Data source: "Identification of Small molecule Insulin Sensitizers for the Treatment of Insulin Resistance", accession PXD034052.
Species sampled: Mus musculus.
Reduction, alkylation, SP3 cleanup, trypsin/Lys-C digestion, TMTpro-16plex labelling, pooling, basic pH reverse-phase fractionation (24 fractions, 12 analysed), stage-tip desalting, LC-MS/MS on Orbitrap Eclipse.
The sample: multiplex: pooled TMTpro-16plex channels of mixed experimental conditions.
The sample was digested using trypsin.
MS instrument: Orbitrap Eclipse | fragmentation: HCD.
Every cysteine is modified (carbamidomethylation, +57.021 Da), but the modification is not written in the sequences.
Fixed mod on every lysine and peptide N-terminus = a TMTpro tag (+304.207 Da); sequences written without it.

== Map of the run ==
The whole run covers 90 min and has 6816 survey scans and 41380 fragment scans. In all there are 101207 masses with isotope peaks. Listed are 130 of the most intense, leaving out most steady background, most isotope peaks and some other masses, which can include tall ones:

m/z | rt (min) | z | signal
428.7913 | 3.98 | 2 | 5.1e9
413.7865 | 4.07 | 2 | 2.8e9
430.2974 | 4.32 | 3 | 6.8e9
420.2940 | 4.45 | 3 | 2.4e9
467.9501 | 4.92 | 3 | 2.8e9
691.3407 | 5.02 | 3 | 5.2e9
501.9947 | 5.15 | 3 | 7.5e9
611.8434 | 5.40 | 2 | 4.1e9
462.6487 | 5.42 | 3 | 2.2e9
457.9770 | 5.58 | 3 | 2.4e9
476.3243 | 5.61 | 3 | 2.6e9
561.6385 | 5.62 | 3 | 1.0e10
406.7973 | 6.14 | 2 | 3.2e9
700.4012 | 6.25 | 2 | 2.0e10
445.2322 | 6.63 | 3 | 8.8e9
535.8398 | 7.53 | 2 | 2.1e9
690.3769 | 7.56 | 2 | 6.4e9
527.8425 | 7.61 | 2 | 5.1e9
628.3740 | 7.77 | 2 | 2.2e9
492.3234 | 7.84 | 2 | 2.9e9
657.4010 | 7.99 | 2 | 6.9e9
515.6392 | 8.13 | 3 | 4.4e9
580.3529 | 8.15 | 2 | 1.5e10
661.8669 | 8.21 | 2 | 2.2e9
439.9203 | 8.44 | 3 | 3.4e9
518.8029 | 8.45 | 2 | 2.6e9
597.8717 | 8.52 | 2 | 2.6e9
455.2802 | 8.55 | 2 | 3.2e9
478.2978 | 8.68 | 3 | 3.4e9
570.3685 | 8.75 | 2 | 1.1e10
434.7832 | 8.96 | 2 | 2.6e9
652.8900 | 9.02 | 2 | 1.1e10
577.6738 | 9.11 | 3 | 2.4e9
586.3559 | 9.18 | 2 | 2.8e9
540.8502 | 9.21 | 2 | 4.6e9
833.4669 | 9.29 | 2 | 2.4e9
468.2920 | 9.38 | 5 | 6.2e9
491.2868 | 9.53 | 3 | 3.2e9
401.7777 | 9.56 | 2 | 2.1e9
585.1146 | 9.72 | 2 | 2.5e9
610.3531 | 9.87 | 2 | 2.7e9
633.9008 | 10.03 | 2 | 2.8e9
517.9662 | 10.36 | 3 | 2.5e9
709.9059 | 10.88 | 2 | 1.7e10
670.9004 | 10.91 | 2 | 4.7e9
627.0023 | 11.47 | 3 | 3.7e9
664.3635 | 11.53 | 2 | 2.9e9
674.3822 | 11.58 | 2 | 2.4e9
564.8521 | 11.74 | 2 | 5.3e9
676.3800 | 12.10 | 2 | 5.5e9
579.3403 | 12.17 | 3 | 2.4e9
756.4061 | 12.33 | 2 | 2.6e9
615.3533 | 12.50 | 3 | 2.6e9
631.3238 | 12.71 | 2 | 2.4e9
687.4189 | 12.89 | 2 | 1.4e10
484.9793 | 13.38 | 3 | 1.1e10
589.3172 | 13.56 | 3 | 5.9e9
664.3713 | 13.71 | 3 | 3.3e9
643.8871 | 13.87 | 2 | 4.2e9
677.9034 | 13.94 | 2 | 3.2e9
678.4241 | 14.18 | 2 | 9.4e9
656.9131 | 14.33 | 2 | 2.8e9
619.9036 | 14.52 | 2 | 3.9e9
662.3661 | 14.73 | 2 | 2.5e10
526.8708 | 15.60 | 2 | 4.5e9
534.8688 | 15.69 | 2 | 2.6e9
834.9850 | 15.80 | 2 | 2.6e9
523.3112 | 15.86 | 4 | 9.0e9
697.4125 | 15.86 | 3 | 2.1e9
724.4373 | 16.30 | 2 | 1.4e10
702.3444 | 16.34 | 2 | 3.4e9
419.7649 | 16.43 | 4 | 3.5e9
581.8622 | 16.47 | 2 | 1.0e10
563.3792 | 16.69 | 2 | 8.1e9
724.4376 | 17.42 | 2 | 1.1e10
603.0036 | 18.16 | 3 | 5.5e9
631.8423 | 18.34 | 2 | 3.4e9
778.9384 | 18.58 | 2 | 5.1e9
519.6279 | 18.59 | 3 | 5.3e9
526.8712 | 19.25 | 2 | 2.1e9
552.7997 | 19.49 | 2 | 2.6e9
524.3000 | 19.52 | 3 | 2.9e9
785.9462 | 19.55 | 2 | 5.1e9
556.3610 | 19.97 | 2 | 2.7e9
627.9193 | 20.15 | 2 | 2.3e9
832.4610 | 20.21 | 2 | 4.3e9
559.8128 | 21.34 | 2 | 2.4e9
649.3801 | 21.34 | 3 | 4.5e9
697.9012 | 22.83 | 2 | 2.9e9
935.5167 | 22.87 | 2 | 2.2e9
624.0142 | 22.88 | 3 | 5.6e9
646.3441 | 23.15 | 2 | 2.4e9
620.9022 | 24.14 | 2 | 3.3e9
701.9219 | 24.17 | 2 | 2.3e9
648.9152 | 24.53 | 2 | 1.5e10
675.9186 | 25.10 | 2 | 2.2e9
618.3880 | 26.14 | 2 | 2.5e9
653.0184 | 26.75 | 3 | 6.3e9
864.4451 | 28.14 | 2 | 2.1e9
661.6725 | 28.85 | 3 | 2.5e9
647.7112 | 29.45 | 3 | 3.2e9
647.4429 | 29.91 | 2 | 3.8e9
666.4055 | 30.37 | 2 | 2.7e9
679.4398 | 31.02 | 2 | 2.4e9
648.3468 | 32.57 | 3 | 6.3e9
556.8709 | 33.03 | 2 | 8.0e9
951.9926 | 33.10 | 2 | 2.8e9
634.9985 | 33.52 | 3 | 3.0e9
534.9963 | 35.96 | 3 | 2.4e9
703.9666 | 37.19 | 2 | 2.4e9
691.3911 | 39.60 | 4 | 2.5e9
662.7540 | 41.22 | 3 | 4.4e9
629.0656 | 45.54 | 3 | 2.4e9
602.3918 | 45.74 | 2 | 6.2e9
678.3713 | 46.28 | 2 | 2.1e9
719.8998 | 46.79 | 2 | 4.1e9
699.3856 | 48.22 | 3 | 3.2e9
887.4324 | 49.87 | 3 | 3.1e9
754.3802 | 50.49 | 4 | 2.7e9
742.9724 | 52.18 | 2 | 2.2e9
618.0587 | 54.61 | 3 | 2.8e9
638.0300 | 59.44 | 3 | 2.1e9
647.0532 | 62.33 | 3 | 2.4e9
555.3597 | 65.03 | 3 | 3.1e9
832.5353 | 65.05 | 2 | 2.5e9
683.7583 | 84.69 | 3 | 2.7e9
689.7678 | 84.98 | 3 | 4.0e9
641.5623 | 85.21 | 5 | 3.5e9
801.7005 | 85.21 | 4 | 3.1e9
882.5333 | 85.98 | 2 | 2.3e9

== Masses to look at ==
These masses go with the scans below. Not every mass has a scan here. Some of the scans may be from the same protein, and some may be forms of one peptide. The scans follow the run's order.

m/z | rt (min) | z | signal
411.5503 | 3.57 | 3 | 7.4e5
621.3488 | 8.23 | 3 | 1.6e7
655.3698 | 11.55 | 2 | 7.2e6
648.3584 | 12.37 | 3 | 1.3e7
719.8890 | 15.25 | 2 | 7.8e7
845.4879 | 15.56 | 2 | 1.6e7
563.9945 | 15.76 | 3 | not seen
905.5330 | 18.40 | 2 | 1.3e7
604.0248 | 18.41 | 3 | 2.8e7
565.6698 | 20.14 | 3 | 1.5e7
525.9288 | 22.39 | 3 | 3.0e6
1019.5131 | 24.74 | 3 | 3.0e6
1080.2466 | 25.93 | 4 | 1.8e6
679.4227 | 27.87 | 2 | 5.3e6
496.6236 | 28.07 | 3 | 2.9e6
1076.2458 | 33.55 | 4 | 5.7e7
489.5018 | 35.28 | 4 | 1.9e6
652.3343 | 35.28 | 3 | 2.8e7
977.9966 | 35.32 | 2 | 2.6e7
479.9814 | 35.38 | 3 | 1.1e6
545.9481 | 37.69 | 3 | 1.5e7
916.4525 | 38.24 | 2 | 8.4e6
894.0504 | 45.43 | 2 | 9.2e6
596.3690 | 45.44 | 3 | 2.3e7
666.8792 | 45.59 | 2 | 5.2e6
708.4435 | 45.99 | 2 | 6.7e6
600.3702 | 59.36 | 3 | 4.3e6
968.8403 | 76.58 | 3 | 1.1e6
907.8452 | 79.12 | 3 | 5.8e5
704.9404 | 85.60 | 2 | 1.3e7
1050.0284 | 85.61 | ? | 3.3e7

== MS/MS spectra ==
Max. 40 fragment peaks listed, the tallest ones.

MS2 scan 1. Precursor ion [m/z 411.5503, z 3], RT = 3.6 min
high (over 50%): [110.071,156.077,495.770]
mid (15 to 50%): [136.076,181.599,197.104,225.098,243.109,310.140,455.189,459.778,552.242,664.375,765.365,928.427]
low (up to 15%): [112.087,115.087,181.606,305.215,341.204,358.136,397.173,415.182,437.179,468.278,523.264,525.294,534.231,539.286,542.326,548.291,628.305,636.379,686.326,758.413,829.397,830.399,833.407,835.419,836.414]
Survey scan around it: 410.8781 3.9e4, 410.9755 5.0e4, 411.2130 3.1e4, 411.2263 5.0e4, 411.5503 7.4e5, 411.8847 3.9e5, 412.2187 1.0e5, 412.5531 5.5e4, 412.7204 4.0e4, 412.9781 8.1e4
Peaks accounted for: 156.08 [y1 +H], 243.11 [y2 +S], 358.14 [y3 +D], 455.19 [y4 +P], 552.24 [y5 +P], 765.37 [y7 +GR], 468.28 [b1 +Y], 341.20 [b3 2+ +GR], 495.77 [b6 2+ +PPD], 539.29 [b7 2+ +S], 225.10 [y2-H2O], 437.18 [y4-H2O], 534.23 [y5-H2O], 664.38 [b3-NH3], 310.14 [int(PPD)], 397.17 [int(PPDS)], 110.07 [H immonium], 112.09 [R-NH3 immonium], 136.08 [Y immonium], 305.22 [cleaved tag]
What it could be:
1. YGRPPDSH: 99%

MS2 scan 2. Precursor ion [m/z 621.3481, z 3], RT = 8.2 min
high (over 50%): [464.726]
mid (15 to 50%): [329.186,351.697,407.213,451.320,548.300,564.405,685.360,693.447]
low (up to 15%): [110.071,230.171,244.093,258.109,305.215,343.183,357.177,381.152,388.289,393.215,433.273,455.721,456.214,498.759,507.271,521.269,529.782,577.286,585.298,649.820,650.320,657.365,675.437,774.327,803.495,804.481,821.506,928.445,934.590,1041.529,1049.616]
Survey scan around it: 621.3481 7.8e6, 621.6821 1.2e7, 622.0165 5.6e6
Peaks accounted for: 451.32 [y1 +K], 564.41 [y2 +L], 693.45 [y3 +E], 821.51 [y4 +Q], 934.59 [y5 +I], 1049.62 [y6 +D], 433.27 [b1 +Q], 548.30 [b2 +D], 685.36 [b3 +H], 343.18 [b3 2+], 407.21 [b4 2+ +Q], 928.45 [b5 +D], 464.73 [b5 2+], 1041.53 [b6 +I], 521.27 [b6 2+], 585.30 [b7 2+ +Q], 649.82 [b8 2+ +E], 675.44 [y3-H2O], 803.50 [y4-H2O], 804.48 [y4-NH3], 455.72 [b5-H2O 2+], 456.21 [b5-NH3 2+], 657.37 [a3], 244.09 [int(QD)], 258.11 [int(QE)], 357.18 [int(QDI)], 381.15 [int(DHQ)], 110.07 [H immonium], 305.22 [cleaved tag], 650.32 [b8 2+ M+1]
What it could be:
1. QDHQDIQELK: 99%

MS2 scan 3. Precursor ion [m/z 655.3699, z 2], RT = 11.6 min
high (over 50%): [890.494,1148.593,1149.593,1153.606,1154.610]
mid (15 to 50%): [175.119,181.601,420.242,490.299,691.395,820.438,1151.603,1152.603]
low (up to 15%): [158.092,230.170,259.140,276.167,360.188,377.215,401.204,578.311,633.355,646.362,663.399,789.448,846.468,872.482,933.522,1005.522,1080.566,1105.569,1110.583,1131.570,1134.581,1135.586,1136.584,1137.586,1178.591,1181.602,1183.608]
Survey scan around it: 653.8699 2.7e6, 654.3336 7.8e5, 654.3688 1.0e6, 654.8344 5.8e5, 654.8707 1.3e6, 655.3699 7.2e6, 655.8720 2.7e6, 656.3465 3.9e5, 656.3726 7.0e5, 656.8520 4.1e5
Peaks accounted for: 175.12 [y1 +R], 276.17 [y2 +T], 377.22 [y3 +T], 490.30 [y4 +I], 789.45 [y7 +GLE], 890.49 [y8 +T], 420.24 [b1 +D], 578.31 [b3 +TG], 691.40 [b4 +L], 820.44 [b5 +E], 933.52 [b6 +I], 158.09 [y1-NH3], 259.14 [y2-NH3], 360.19 [y3-NH3], 872.48 [y8-H2O], 663.40 [a4], 646.36 [parent-H2O 2+], 401.20 [int(TGLE)]
What it could be:
1. DTGLEITTR: 99%

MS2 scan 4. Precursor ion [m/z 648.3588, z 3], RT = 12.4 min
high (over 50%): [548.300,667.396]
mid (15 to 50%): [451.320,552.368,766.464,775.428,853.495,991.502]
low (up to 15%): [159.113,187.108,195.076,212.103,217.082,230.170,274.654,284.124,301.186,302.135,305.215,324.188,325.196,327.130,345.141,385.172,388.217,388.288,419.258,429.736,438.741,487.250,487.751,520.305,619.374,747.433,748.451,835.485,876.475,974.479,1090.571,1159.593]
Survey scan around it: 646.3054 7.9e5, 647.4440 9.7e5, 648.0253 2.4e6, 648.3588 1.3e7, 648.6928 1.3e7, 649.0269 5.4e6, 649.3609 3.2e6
Peaks accounted for: 451.32 [y1 +K], 552.37 [y2 +T], 667.40 [y3 +D], 766.46 [y4 +V], 853.50 [y5 +S], 419.26 [b1 +N], 548.30 [b2 +E], 775.43 [b4 +VQ], 876.48 [b5 +T], 991.50 [b6 +D], 1090.57 [b7 +V], 325.20 [y3-H2O 2+], 748.45 [y4-H2O], 835.49 [y5-H2O], 974.48 [b6-NH3], 1159.59 [b8-H2O], 520.31 [a2], 619.37 [a3], 747.43 [a4], 159.11 [int(VS-CO)], 187.11 [int(VS)], 217.08 [int(TD)], 284.12 [int(DVS-H2O)], 302.14 [int(DVS)], 327.13 [int(QTD-H2O)], 345.14 [int(QTD)], 305.22 [cleaved tag]
What it could be:
1. NEVQTDVSVDTK: 99%

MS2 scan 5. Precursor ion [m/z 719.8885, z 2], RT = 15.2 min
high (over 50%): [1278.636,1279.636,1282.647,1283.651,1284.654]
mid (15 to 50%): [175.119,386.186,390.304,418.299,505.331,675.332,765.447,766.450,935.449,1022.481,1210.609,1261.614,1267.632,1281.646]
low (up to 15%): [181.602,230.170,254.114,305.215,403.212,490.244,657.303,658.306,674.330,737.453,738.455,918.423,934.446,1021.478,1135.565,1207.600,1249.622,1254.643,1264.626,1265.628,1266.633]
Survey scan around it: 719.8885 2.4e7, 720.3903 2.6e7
Peaks accounted for: 175.12 [y1 +R], 403.21 [y3 +PM], 490.24 [y4 +S], 674.33 [y6 +PS], 934.45 [y8 +PY], 1021.48 [y9 +S], 418.30 [b1 +L], 505.33 [b2 +S], 765.45 [b4 +PY], 386.19 [y3-NH3], 657.30 [y6-NH3], 390.30 [a1], 737.45 [a4], 305.22 [cleaved tag]
What it could be:
1. LSPYPSSPMR: 99%

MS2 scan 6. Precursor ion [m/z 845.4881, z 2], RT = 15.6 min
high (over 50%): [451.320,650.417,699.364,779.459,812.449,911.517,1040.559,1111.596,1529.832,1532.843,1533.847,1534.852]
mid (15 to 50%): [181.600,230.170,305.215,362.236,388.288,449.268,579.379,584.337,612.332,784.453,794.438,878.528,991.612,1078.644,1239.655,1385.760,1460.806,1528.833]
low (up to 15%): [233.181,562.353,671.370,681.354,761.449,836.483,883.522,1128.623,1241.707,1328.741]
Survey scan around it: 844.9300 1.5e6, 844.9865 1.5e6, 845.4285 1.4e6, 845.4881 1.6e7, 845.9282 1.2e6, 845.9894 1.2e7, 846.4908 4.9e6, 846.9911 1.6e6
Peaks accounted for: 451.32 [y1 +K], 579.38 [y2 +Q], 650.42 [y3 +A], 779.46 [y4 +E], 878.53 [y5 +V], 991.61 [y6 +L], 1078.64 [y7 +S], 1241.71 [y8 +Y], 1328.74 [y9 +S], 362.24 [b1 +G], 449.27 [b2 +S], 612.33 [b3 +Y], 699.36 [b4 +S], 812.45 [b5 +L], 911.52 [b6 +V], 1040.56 [b7 +E], 1111.60 [b8 +A], 1239.66 [b9 +Q], 562.35 [y2-NH3], 761.45 [y4-H2O], 681.35 [b4-H2O], 794.44 [b5-H2O], 584.34 [a3], 671.37 [a4], 784.45 [a5], 883.52 [a6], 836.48 [parent-H2O 2+], 305.22 [cleaved tag]
What it could be:
1. GSYSLVEAQK: 99%

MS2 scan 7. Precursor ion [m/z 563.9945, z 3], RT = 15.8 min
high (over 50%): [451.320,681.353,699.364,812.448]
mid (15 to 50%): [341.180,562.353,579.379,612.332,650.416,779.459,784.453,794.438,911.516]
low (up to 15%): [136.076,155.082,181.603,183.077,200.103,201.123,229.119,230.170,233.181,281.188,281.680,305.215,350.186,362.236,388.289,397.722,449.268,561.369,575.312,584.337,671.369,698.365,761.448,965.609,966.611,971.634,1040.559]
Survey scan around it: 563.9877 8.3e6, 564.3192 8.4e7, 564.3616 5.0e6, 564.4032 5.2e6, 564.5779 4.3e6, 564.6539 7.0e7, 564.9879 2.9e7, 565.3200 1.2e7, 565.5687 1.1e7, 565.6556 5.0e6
The same neutral mass as scan 6, in a different charge state and at about the same time. Recurring here: scan 6's b4, b5, b6, b7, y1, y2, y3 and y4.
Peaks accounted for: 451.32 [y1 +K], 579.38 [y2 +Q], 650.42 [y3 +A], 779.46 [y4 +E], 362.24 [b1 +G], 449.27 [b2 +S], 612.33 [b3 +Y], 699.36 [b4 +S], 812.45 [b5 +L], 911.52 [b6 +V], 1040.56 [b7 +E], 561.37 [y2-H2O], 562.35 [y2-NH3], 281.68 [y2-NH3 2+], 761.45 [y4-H2O], 681.35 [b4-H2O], 794.44 [b5-H2O], 584.34 [a3], 671.37 [a4], 784.45 [a5], 200.10 [int(AQ)], 201.12 [int(SL)], 229.12 [int(VE)], 136.08 [Y immonium], 305.22 [cleaved tag]
What it could be:
1. GSYSLVEAQK: 99%

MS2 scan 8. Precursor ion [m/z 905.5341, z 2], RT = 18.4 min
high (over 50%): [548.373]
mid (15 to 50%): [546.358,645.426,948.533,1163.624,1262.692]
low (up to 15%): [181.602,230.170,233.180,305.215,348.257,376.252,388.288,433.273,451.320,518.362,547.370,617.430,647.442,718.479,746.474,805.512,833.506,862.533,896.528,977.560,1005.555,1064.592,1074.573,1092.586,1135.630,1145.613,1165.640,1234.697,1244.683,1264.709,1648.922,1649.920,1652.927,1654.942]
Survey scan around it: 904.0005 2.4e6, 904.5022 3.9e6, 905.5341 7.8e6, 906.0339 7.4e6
Peaks accounted for: 451.32 [y1 +K], 548.37 [y2 +P], 647.44 [y3 +V], 718.48 [y4 +A], 805.51 [y5 +S], 862.53 [y6 +G], 977.56 [y7 +D], 1064.59 [y8 +S], 1165.64 [y9 +T], 1264.71 [y10 +V], 376.25 [b1 +A], 433.27 [b2 +G], 546.36 [b3 +I], 645.43 [b4 +V], 746.47 [b5 +T], 833.51 [b6 +S], 948.53 [b7 +D], 1005.56 [b8 +G], 1092.59 [b9 +S], 1163.62 [b10 +A], 1262.69 [b11 +V], 1074.57 [b9-H2O], 1145.61 [b10-H2O], 1244.68 [b11-H2O], 348.26 [a1], 518.36 [a3], 617.43 [a4], 1135.63 [a10], 1234.70 [a11], 896.53 [parent-H2O 2+], 305.22 [cleaved tag]
What it could be:
1. AGIVTSDGSAVPK: 99%

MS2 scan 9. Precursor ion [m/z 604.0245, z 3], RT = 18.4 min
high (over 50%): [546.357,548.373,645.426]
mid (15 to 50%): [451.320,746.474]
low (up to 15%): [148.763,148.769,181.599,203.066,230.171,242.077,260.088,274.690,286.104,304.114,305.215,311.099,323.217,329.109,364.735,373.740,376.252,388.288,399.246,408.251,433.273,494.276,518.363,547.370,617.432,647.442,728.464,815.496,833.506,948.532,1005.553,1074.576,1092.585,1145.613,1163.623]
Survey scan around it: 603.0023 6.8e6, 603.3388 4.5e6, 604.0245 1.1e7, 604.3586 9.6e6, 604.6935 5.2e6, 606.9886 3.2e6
Same neutral mass as scan 8, in a different charge state and at about the same time. Shared peaks include that scan's b6, b7, b8, b9, b10, y1, y2 and y3.
Peaks accounted for: 451.32 [y1 +K], 548.37 [y2 +P], 274.69 [y2 2+], 647.44 [y3 +V], 376.25 [b1 +A], 433.27 [b2 +G], 546.36 [b3 +I], 645.43 [b4 +V], 746.47 [b5 +T], 833.51 [b6 +S], 948.53 [b7 +D], 1005.55 [b8 +G], 1092.59 [b9 +S], 1163.62 [b10 +A], 728.46 [b5-H2O], 815.50 [b6-H2O], 1074.58 [b9-H2O], 1145.61 [b10-H2O], 518.36 [a3], 617.43 [a4], 203.07 [int(SD)], 242.08 [int(SDG-H2O)], 260.09 [int(SDG)], 286.10 [int(TSD-H2O)], 304.11 [int(TSD)], 305.22 [cleaved tag]
What it could be:
1. AGIVTSDGSAVPK: 99%

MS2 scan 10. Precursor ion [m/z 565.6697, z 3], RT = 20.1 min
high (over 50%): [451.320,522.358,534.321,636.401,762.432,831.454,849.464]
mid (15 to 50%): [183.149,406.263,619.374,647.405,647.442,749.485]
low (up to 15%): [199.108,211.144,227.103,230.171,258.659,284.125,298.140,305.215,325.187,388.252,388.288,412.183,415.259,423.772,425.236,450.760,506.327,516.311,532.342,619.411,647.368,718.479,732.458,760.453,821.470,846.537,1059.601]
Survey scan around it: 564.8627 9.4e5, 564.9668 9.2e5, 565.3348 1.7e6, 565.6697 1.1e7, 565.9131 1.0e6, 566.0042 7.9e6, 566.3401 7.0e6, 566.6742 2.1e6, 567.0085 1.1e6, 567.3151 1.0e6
Peaks accounted for: 451.32 [y1 +K], 522.36 [y2 +A], 636.40 [y3 +N], 749.49 [y4 +L], 846.54 [y5 +P], 423.77 [y5 2+], 406.26 [b1 +T], 534.32 [b2 +Q], 647.41 [b3 +I], 762.43 [b4 +D], 849.46 [b5 +S], 1059.60 [b7 +PL], 619.37 [y3-NH3], 732.46 [y4-NH3], 415.26 [y5-NH3 2+], 516.31 [b2-H2O], 831.45 [b5-H2O], 506.33 [a2], 619.41 [a3], 821.47 [a5], 183.15 [int(PL-CO)], 211.14 [int(PL)], 325.19 [int(PLN)], 305.22 [cleaved tag]
What it could be:
1. TQIDSPLNAK: 99%

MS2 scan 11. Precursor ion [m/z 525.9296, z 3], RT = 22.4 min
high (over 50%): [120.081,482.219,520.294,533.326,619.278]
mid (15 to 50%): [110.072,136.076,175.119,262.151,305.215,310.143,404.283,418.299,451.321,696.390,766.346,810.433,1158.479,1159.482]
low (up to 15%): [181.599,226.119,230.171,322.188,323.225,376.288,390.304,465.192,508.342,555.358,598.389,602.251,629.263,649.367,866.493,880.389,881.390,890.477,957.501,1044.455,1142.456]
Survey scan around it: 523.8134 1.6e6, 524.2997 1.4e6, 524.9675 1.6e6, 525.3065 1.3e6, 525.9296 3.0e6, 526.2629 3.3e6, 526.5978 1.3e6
Peaks accounted for: 175.12 [y1 +R], 322.19 [y2 +F], 482.22 [y3 +C], 619.28 [y4 +H], 310.14 [y4 2+], 766.35 [y5 +F], 880.39 [y6 +N], 1158.48 [y8 +DY], 418.30 [b1 +I], 533.33 [b2 +D], 696.39 [b3 +Y], 810.43 [b4 +N], 957.50 [b5 +F], 465.19 [y3-NH3], 602.25 [y4-NH3], 390.30 [a1], 110.07 [H immonium], 120.08 [F immonium], 136.08 [Y immonium], 305.22 [cleaved tag], 881.39 [y6 M+1]
What it could be:
1. IDYNFHCFR: 99%

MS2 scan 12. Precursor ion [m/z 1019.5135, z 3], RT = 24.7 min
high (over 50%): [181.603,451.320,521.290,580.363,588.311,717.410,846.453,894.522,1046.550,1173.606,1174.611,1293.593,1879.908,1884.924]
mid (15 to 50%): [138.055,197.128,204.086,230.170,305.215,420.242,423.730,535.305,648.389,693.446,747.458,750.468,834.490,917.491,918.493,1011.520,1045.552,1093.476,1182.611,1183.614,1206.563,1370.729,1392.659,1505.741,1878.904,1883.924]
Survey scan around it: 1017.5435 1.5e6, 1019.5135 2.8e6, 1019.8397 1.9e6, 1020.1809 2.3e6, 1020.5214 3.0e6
Peaks accounted for: 451.32 [y1 +K], 580.36 [y2 +E], 693.45 [y3 +L], 750.47 [y4 +G], 894.52 [y6 +GS], 1182.61 [y8 +CQ], 1883.92 [y15], 420.24 [b1 +D], 521.29 [b2 +T], 717.41 [b4 +PV], 846.45 [b5 +E], 917.49 [b6 +A], 1045.55 [b7 +Q], 1173.61 [b8 +Q], 305.22 [cleaved tag], 918.49 [b6 M+1], 1174.61 [b8 M+1], 1183.61 [y8 M+1], 1884.92 [y15 M+1]
What it could be:
1. DTPVEAQQPVSSEAMCQGSGLEK: 99%

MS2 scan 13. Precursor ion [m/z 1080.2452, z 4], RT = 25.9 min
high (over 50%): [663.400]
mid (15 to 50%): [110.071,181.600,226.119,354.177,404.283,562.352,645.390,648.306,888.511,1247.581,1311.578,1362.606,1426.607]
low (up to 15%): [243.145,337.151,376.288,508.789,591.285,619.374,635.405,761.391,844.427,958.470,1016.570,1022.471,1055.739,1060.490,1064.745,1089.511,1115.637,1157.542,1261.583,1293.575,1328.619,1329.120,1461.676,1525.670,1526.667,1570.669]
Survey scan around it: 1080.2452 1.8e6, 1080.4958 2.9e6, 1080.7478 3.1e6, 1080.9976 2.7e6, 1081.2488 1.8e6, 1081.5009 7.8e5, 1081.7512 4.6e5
Peaks accounted for: 591.29 [y7], 648.31 [y8 +G], 761.39 [y9 +L], 1022.47 [y11 +NM[Oxidation]], 1311.58 [y14 +GTM], 1426.61 [y15 +D], 1525.67 [y16 +V], 404.28 [b1 +V], 562.35 [b3 +GT], 663.40 [b4 +T], 888.51 [b6 +PQ], 1016.57 [b7 +Q], 1115.64 [b8 +V], 1157.54 [b20 2+], 1328.62 [b23 2+ +VEN], 844.43 [y10-CH4SO], 958.47 [y11-CH4SO], 1089.51 [y12-CH4SO], 1247.58 [y14-CH4SO], 1293.58 [y14-H2O], 1362.61 [y15-CH4SO], 1461.68 [y16-CH4SO], 645.39 [b4-H2O], 376.29 [a1], 635.41 [a4], 226.12 [int(PQ)], 354.18 [int(PQQ)], 110.07 [H immonium], 1329.12 [b23 2+ M+1], 1526.67 [y16 M+1]
What it could be:
1. VGTTPQQVADSDDDHSEGGLVENHVDGTMNM[Oxidation]LGGGSSAGR: 75%
2. VGTTPQQVADSDDDHSEGGLVENHVDGTM[Oxidation]NMLGGGSSAGR: 15%
The site of the modification is ambiguous.

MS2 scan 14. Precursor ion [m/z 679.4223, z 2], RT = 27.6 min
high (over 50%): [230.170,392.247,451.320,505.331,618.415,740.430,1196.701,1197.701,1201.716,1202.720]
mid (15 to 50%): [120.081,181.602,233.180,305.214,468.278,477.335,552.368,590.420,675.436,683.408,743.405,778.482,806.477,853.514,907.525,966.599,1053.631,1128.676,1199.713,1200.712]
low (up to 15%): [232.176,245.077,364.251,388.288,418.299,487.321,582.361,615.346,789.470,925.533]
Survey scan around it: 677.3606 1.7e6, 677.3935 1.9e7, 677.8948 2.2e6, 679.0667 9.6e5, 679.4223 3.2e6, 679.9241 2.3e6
Peaks accounted for: 451.32 [y1 +K], 552.37 [y2 +T], 683.41 [y3 +M], 740.43 [y4 +G], 853.51 [y5 +I], 966.60 [y6 +L], 392.25 [b1 +S], 505.33 [b2 +L], 618.42 [b3 +I], 675.44 [b4 +G], 806.48 [b5 +M], 907.53 [b6 +T], 487.32 [b2-H2O], 364.25 [a1], 477.34 [a2], 590.42 [a3], 778.48 [a5], 305.21 [cleaved tag]
What it could be:
1. SLIGMTK: 90%

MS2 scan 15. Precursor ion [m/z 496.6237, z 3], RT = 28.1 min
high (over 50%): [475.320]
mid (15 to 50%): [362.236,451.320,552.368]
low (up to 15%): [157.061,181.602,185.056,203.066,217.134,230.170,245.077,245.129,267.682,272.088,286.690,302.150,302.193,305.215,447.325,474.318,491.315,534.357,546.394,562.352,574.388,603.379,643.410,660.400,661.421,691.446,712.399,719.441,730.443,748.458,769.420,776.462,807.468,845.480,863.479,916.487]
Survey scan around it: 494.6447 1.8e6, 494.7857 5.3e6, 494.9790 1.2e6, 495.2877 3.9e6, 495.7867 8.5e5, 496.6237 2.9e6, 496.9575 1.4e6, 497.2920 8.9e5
Peaks accounted for: 451.32 [y1 +K], 552.37 [y2 +T], 712.40 [y3 +C], 769.42 [y4 +G], 916.49 [y5 +F], 362.24 [b1 +G], 475.32 [b2 +L], 719.44 [b4 +PF], 776.46 [b5 +G], 534.36 [y2-H2O], 267.68 [y2-H2O 2+], 447.33 [a2], 691.45 [a4], 217.13 [int(PF-CO)], 245.13 [int(PF)], 302.15 [int(PFG)], 305.22 [cleaved tag]
What it could be:
1. GLPFGCTK: 99%

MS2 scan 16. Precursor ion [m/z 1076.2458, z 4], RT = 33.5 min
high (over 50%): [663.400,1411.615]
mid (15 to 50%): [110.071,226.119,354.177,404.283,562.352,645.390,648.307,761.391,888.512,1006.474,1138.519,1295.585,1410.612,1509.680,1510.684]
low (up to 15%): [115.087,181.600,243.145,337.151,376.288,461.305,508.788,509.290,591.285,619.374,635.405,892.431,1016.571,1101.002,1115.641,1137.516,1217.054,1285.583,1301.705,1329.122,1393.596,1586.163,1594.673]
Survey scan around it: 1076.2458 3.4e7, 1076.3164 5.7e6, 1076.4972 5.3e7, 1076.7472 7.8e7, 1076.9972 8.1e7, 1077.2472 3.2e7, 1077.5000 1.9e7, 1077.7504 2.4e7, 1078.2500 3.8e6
Peaks accounted for: 591.29 [y7], 648.31 [y8 +G], 761.39 [y9 +L], 892.43 [y10 +M], 1006.47 [y11 +N], 1137.52 [y12 +M], 1295.59 [y14 +GT], 1410.61 [y15 +D], 1509.68 [y16 +V], 404.28 [b1 +V], 461.31 [b2 +G], 562.35 [b3 +T], 663.40 [b4 +T], 888.51 [b6 +PQ], 1016.57 [b7 +Q], 1115.64 [b8 +V], 1301.71 [b10 +AD], 1101.00 [b19 2+], 1393.60 [y15-NH3], 645.39 [b4-H2O], 376.29 [a1], 635.41 [a4], 226.12 [int(PQ)], 354.18 [int(PQQ)], 110.07 [H immonium], 1411.62 [y15 M+1], 1510.68 [y16 M+1]
What it could be:
1. VGTTPQQVADSDDDHSEGGLVENHVDGTMNMLGGGSSAGR: 90%

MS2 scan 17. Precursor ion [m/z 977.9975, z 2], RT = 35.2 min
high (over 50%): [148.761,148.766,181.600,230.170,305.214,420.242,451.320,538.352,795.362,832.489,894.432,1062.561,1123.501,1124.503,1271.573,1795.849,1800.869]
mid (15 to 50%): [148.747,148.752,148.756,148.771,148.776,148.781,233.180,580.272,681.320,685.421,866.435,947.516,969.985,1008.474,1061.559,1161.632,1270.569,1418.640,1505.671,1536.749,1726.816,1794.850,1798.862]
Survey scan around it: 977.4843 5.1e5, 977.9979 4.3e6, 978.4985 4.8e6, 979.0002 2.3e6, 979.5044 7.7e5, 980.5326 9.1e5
Peaks accounted for: 451.32 [y1 +K], 538.35 [y2 +S], 685.42 [y3 +F], 832.49 [y4 +F], 947.52 [y5 +D], 1061.56 [y6 +N], 420.24 [b1 +D], 580.27 [b2 +C], 681.32 [b3 +T], 795.36 [b4 +N], 894.43 [b5 +V], 1008.47 [b6 +N], 1123.50 [b7 +D], 1270.57 [b8 +F], 866.44 [a5], 305.21 [cleaved tag], 1124.50 [b7 M+1]
What it could be:
1. DCTNVNDFFSK: 99%

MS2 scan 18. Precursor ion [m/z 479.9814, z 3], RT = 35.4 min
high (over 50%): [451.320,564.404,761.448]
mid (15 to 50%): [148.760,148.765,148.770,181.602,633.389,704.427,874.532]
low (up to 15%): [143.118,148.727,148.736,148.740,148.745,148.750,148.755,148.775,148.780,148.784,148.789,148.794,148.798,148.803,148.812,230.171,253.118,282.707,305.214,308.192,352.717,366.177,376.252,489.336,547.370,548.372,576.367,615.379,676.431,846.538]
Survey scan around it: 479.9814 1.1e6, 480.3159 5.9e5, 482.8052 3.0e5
Peaks accounted for: 451.32 [y1 +K], 564.40 [y2 +L], 282.71 [y2 2+], 376.25 [b1 +A], 489.34 [b2 +L], 576.37 [b3 +S], 633.39 [b4 +G], 704.43 [b5 +A], 761.45 [b6 +G], 874.53 [b7 +L], 615.38 [b4-H2O], 548.37 [a3], 676.43 [a5], 846.54 [a7], 305.21 [cleaved tag]
What it could be:
1. ALSGAGLLK: 99%

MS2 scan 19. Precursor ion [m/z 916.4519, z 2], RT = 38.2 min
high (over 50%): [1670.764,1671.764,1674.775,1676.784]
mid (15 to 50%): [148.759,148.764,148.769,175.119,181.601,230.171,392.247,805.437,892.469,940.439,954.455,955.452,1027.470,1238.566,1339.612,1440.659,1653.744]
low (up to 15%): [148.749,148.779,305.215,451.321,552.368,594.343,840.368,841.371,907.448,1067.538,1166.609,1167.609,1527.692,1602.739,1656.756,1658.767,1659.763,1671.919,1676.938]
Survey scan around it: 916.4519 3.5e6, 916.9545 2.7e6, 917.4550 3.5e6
Peaks accounted for: 175.12 [y1 +R], 805.44 [y6], 892.47 [y7 +S], 1238.57 [y10 +GCE], 1339.61 [y11 +T], 1440.66 [y12 +T], 392.25 [b1 +S], 594.34 [b3 +TT], 940.44 [b6 +GCE], 1027.47 [b7 +S], 907.45 [parent-H2O 2+], 305.22 [cleaved tag]
What it could be:
1. STTGCESPLFSWR: 99%

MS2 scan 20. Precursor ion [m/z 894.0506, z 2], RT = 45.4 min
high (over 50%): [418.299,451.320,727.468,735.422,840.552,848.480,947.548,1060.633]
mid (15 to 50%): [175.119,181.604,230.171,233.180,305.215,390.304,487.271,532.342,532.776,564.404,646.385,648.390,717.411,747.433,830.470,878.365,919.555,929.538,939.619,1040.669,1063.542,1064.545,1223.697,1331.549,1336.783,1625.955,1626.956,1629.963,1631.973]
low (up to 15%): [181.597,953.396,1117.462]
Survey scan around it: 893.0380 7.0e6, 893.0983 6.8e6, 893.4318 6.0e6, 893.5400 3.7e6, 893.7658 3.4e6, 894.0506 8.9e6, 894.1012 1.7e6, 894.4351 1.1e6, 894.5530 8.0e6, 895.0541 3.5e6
Peaks accounted for: 451.32 [y1 +K], 564.40 [y2 +L], 727.47 [y3 +Y], 840.55 [y4 +L], 939.62 [y5 +V], 1040.67 [y6 +T], 418.30 [b1 +L], 532.34 [b2 +N], 646.39 [b3 +N], 747.43 [b4 +T], 848.48 [b5 +T], 947.55 [b6 +V], 1060.63 [b7 +L], 1223.70 [b8 +Y], 1336.78 [b9 +L], 830.47 [b5-H2O], 929.54 [b6-H2O], 390.30 [a1], 919.56 [a6], 305.22 [cleaved tag]
What it could be:
1. LNNTTVLYLK: 99%

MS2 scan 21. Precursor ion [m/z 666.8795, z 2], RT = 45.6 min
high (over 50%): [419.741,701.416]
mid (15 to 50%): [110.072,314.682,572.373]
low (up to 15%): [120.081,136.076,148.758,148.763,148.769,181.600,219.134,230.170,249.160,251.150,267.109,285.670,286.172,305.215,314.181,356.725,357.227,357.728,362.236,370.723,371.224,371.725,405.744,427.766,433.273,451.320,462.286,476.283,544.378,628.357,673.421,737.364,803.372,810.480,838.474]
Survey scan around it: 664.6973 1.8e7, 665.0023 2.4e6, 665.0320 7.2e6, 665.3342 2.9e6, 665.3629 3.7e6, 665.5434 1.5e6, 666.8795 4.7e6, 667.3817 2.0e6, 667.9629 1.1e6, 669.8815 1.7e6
Peaks accounted for: 219.13 [y2 +SL], 362.24 [b1 +G], 572.37 [b3 +PL], 701.42 [b4 +E], 838.47 [b5 +H], 419.74 [b5 2+], 476.28 [b6 2+ +L], 544.38 [a3], 673.42 [a4], 810.48 [a5], 251.15 [int(HL)], 267.11 [int(EH)], 110.07 [H immonium], 136.08 [Y immonium], 305.22 [cleaved tag]
What it could be:
1. GPLEHLYSL: 95%

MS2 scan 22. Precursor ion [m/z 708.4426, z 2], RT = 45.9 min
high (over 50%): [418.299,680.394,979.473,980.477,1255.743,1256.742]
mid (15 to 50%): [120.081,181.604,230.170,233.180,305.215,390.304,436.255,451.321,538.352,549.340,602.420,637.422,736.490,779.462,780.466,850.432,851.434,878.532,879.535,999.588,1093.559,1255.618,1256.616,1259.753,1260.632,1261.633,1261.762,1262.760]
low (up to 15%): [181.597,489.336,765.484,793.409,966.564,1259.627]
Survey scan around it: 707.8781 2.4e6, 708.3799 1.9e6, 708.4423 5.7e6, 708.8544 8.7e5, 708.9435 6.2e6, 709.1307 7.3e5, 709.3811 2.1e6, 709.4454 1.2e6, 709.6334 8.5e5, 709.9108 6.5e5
Peaks accounted for: 451.32 [y1 +K], 538.35 [y2 +S], 637.42 [y3 +V], 736.49 [y4 +V], 418.30 [b1 +L], 680.39 [b3 +FD], 779.46 [b4 +V], 878.53 [b5 +V], 390.30 [a1], 120.08 [F immonium], 305.22 [cleaved tag]
What it could be:
1. LFDVVSK: 98%

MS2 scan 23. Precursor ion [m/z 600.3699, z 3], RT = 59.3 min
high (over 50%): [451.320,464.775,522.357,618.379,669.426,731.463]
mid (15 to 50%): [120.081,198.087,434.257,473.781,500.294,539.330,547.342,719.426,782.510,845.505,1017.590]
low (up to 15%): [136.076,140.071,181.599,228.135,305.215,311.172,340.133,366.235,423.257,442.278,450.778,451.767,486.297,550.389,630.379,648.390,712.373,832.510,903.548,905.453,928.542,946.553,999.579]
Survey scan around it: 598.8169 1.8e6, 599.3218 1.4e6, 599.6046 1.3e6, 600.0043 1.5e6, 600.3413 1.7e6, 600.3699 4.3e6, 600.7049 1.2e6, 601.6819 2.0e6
Peaks accounted for: 451.32 [y1 +K], 522.36 [y2 +A], 669.43 [y3 +F], 782.51 [y4 +L], 434.26 [b1 +E], 547.34 [b2 +L], 618.38 [b3 +A], 731.46 [b4 +L], 845.51 [b5 +N], 946.55 [b6 +T], 1017.59 [b7 +A], 928.54 [b6-H2O], 999.58 [b7-H2O], 228.14 [int(LN)], 120.08 [F immonium], 305.22 [cleaved tag]
What it could be:
1. ELALNTALFAK: 99%

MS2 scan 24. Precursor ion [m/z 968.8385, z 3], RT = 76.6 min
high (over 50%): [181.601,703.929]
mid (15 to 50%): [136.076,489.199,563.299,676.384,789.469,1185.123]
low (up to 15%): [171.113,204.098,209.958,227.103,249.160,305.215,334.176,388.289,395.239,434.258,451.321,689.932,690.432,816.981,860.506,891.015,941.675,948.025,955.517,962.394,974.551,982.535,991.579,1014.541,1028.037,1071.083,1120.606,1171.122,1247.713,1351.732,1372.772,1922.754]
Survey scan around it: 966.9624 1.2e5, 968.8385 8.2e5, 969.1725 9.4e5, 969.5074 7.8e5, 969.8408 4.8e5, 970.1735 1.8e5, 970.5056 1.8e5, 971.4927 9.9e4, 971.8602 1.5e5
Peaks accounted for: 204.10 [y2 +AN], 434.26 [b1 +E], 563.30 [b2 +E], 676.38 [b3 +L], 789.47 [b4 +I], 860.51 [b5 +A], 974.55 [b6 +N], 703.93 [b7 2+ +K], 816.98 [b9 2+ +PE], 948.03 [b11 2+ +FD], 1028.04 [b12 2+ +C], 171.11 [int(LG)], 227.10 [int(PE)], 334.18 [int(YLG)], 489.20 [int(PEFD)], 136.08 [Y immonium], 305.22 [cleaved tag]
What it could be:
1. EELIANKPEFDCLAEYLGAN: 99%

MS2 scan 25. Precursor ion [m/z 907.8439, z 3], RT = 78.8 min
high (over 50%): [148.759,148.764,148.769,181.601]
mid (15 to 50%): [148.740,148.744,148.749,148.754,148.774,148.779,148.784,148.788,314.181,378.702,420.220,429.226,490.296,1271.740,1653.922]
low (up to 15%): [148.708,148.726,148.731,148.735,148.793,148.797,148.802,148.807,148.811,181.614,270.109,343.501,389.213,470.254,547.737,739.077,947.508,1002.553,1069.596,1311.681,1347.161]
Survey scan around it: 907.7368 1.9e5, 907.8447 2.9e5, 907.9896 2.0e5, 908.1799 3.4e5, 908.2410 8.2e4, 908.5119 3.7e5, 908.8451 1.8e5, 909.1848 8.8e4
Peaks accounted for: 947.51 [y8], 490.30 [b2 +GQ], 314.18 [b3 2+ +H], 378.70 [b4 2+ +E], 429.23 [b5 2+ +T], 1069.60 [b7 +VI], 420.22 [b5-H2O 2+]
What it could be:
1. GQHETVIPGDLPLIQEVTTTLR: 90%

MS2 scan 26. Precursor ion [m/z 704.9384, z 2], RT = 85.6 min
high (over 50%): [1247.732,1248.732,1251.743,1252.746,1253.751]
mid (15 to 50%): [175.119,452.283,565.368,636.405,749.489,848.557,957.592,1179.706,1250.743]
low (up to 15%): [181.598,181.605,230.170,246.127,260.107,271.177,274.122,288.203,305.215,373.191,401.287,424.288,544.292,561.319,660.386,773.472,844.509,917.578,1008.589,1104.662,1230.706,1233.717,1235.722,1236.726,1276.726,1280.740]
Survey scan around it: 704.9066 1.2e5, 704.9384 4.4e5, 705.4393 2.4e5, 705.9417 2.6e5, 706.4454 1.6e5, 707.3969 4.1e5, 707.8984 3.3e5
Peaks accounted for: 175.12 [y1 +R], 288.20 [y2 +L], 401.29 [y3 +I], 561.32 [y4 +C], 660.39 [y5 +V], 773.47 [y6 +L], 844.51 [y7 +A], 957.59 [y8 +L], 452.28 [b1 +F], 565.37 [b2 +L], 636.41 [b3 +A], 749.49 [b4 +L], 848.56 [b5 +V], 1008.59 [b6 +C], 271.18 [y2-NH3], 544.29 [y4-NH3], 424.29 [a1], 373.19 [int(LVC)], 305.22 [cleaved tag]
What it could be:
1. FLALVCILR: 99%

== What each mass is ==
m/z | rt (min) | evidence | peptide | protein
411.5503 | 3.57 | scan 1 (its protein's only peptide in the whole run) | YGRPPDSH | Srsf2 (rests on one peptide)
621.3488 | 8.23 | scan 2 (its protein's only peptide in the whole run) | QDHQDIQELK | Fpgs (rests on one peptide)
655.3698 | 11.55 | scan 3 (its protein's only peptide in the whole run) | DTGLEITTR | Mre11 (rests on one peptide)
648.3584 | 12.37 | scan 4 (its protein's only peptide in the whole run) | NEVQTDVSVDTK | Twf1 (rests on one peptide)
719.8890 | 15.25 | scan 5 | LSPYPSSPMR | Wdr47
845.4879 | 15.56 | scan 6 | GSYSLVEAQK | Vcam1
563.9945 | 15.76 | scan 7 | GSYSLVEAQK | Vcam1
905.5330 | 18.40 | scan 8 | AGIVTSDGSAVPK | Ppat
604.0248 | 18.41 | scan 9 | AGIVTSDGSAVPK | Ppat
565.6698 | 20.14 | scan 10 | TQIDSPLNAK | Vcam1
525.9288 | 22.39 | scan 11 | IDYNFHCFR | Rragc (or a close relative)
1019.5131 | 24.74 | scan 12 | DTPVEAQQPVSSEAMCQGSGLEK | Wdr47
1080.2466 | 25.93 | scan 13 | VGTTPQQVADSDDDHSEGGLVENHVDGTMNM[Oxidation]LGGGSSAGR (site uncertain) | Igfbp2
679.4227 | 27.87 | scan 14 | SLIGMTK | Snx1
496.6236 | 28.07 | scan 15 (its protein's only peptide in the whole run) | GLPFGCTK | Hnrnpf (rests on one peptide)
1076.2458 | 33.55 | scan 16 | VGTTPQQVADSDDDHSEGGLVENHVDGTMNMLGGGSSAGR | Igfbp2
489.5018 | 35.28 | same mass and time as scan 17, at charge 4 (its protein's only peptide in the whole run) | DCTNVNDFFSK | Riok1 (rests on one peptide)
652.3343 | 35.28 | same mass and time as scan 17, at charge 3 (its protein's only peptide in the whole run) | DCTNVNDFFSK | Riok1 (rests on one peptide)
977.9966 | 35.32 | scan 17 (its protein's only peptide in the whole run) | DCTNVNDFFSK | Riok1 (rests on one peptide)
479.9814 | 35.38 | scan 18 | ALSGAGLLK | Snx1
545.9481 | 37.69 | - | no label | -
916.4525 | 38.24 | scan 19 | STTGCESPLFSWR | Vcam1
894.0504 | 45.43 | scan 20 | LNNTTVLYLK | Rragc (or a close relative)
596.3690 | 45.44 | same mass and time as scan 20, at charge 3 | LNNTTVLYLK | Rragc (or a close relative)
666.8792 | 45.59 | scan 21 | GPLEHLYSL | Igfbp2
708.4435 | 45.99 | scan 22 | LFDVVSK | Rragc (or a close relative)
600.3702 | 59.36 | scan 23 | ELALNTALFAK | Snx1
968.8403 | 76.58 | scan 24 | EELIANKPEFDCLAEYLGAN | Ppat
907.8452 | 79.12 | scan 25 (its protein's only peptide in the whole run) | GQHETVIPGDLPLIQEVTTTLR | Dock1 (rests on one peptide)
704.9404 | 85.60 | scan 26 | FLALVCILR | Rragc
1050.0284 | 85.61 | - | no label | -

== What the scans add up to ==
- Scans 5 and 12: 2 peptides of WD repeat-containing protein 47 (Wdr47, Q8CGF6). These scans cover residues 291-300 and 379-401 of its 920 residues.
- Scans 6, 7, 10 and 19: 3 peptides of Vascular cell adhesion protein 1 (Vcam1, P29533). These scans cover residues 48-70 and 727-736 of its 739 residues.
- Scans 8, 9 and 24: 2 peptides of Amidophosphoribosyltransferase (Ppat, Q8CIH9). These scans cover residues 48-60 and 436-455 of its 517 residues.
- Scans 11, 20, 22 and 26: 4 peptides of Ras-related GTP-binding protein C (Rragc, Q99K70). These scans cover residues 260-266, 319-328, 333-341 and 351-359 of its 398 residues. 3 of the peptides could also come from a close relative.
- Scans 13, 16 and 21: 2 peptides of Insulin-like growth factor-binding protein 2 (Igfbp2, P47877). These scans cover residues 120-159 and 228-236 of its 305 residues.
- Scans 14, 18 and 23: 3 peptides of Sorting nexin-1 (Snx1, Q9WV80). These scans cover residues 215-221, 278-286 and 339-349 of its 522 residues.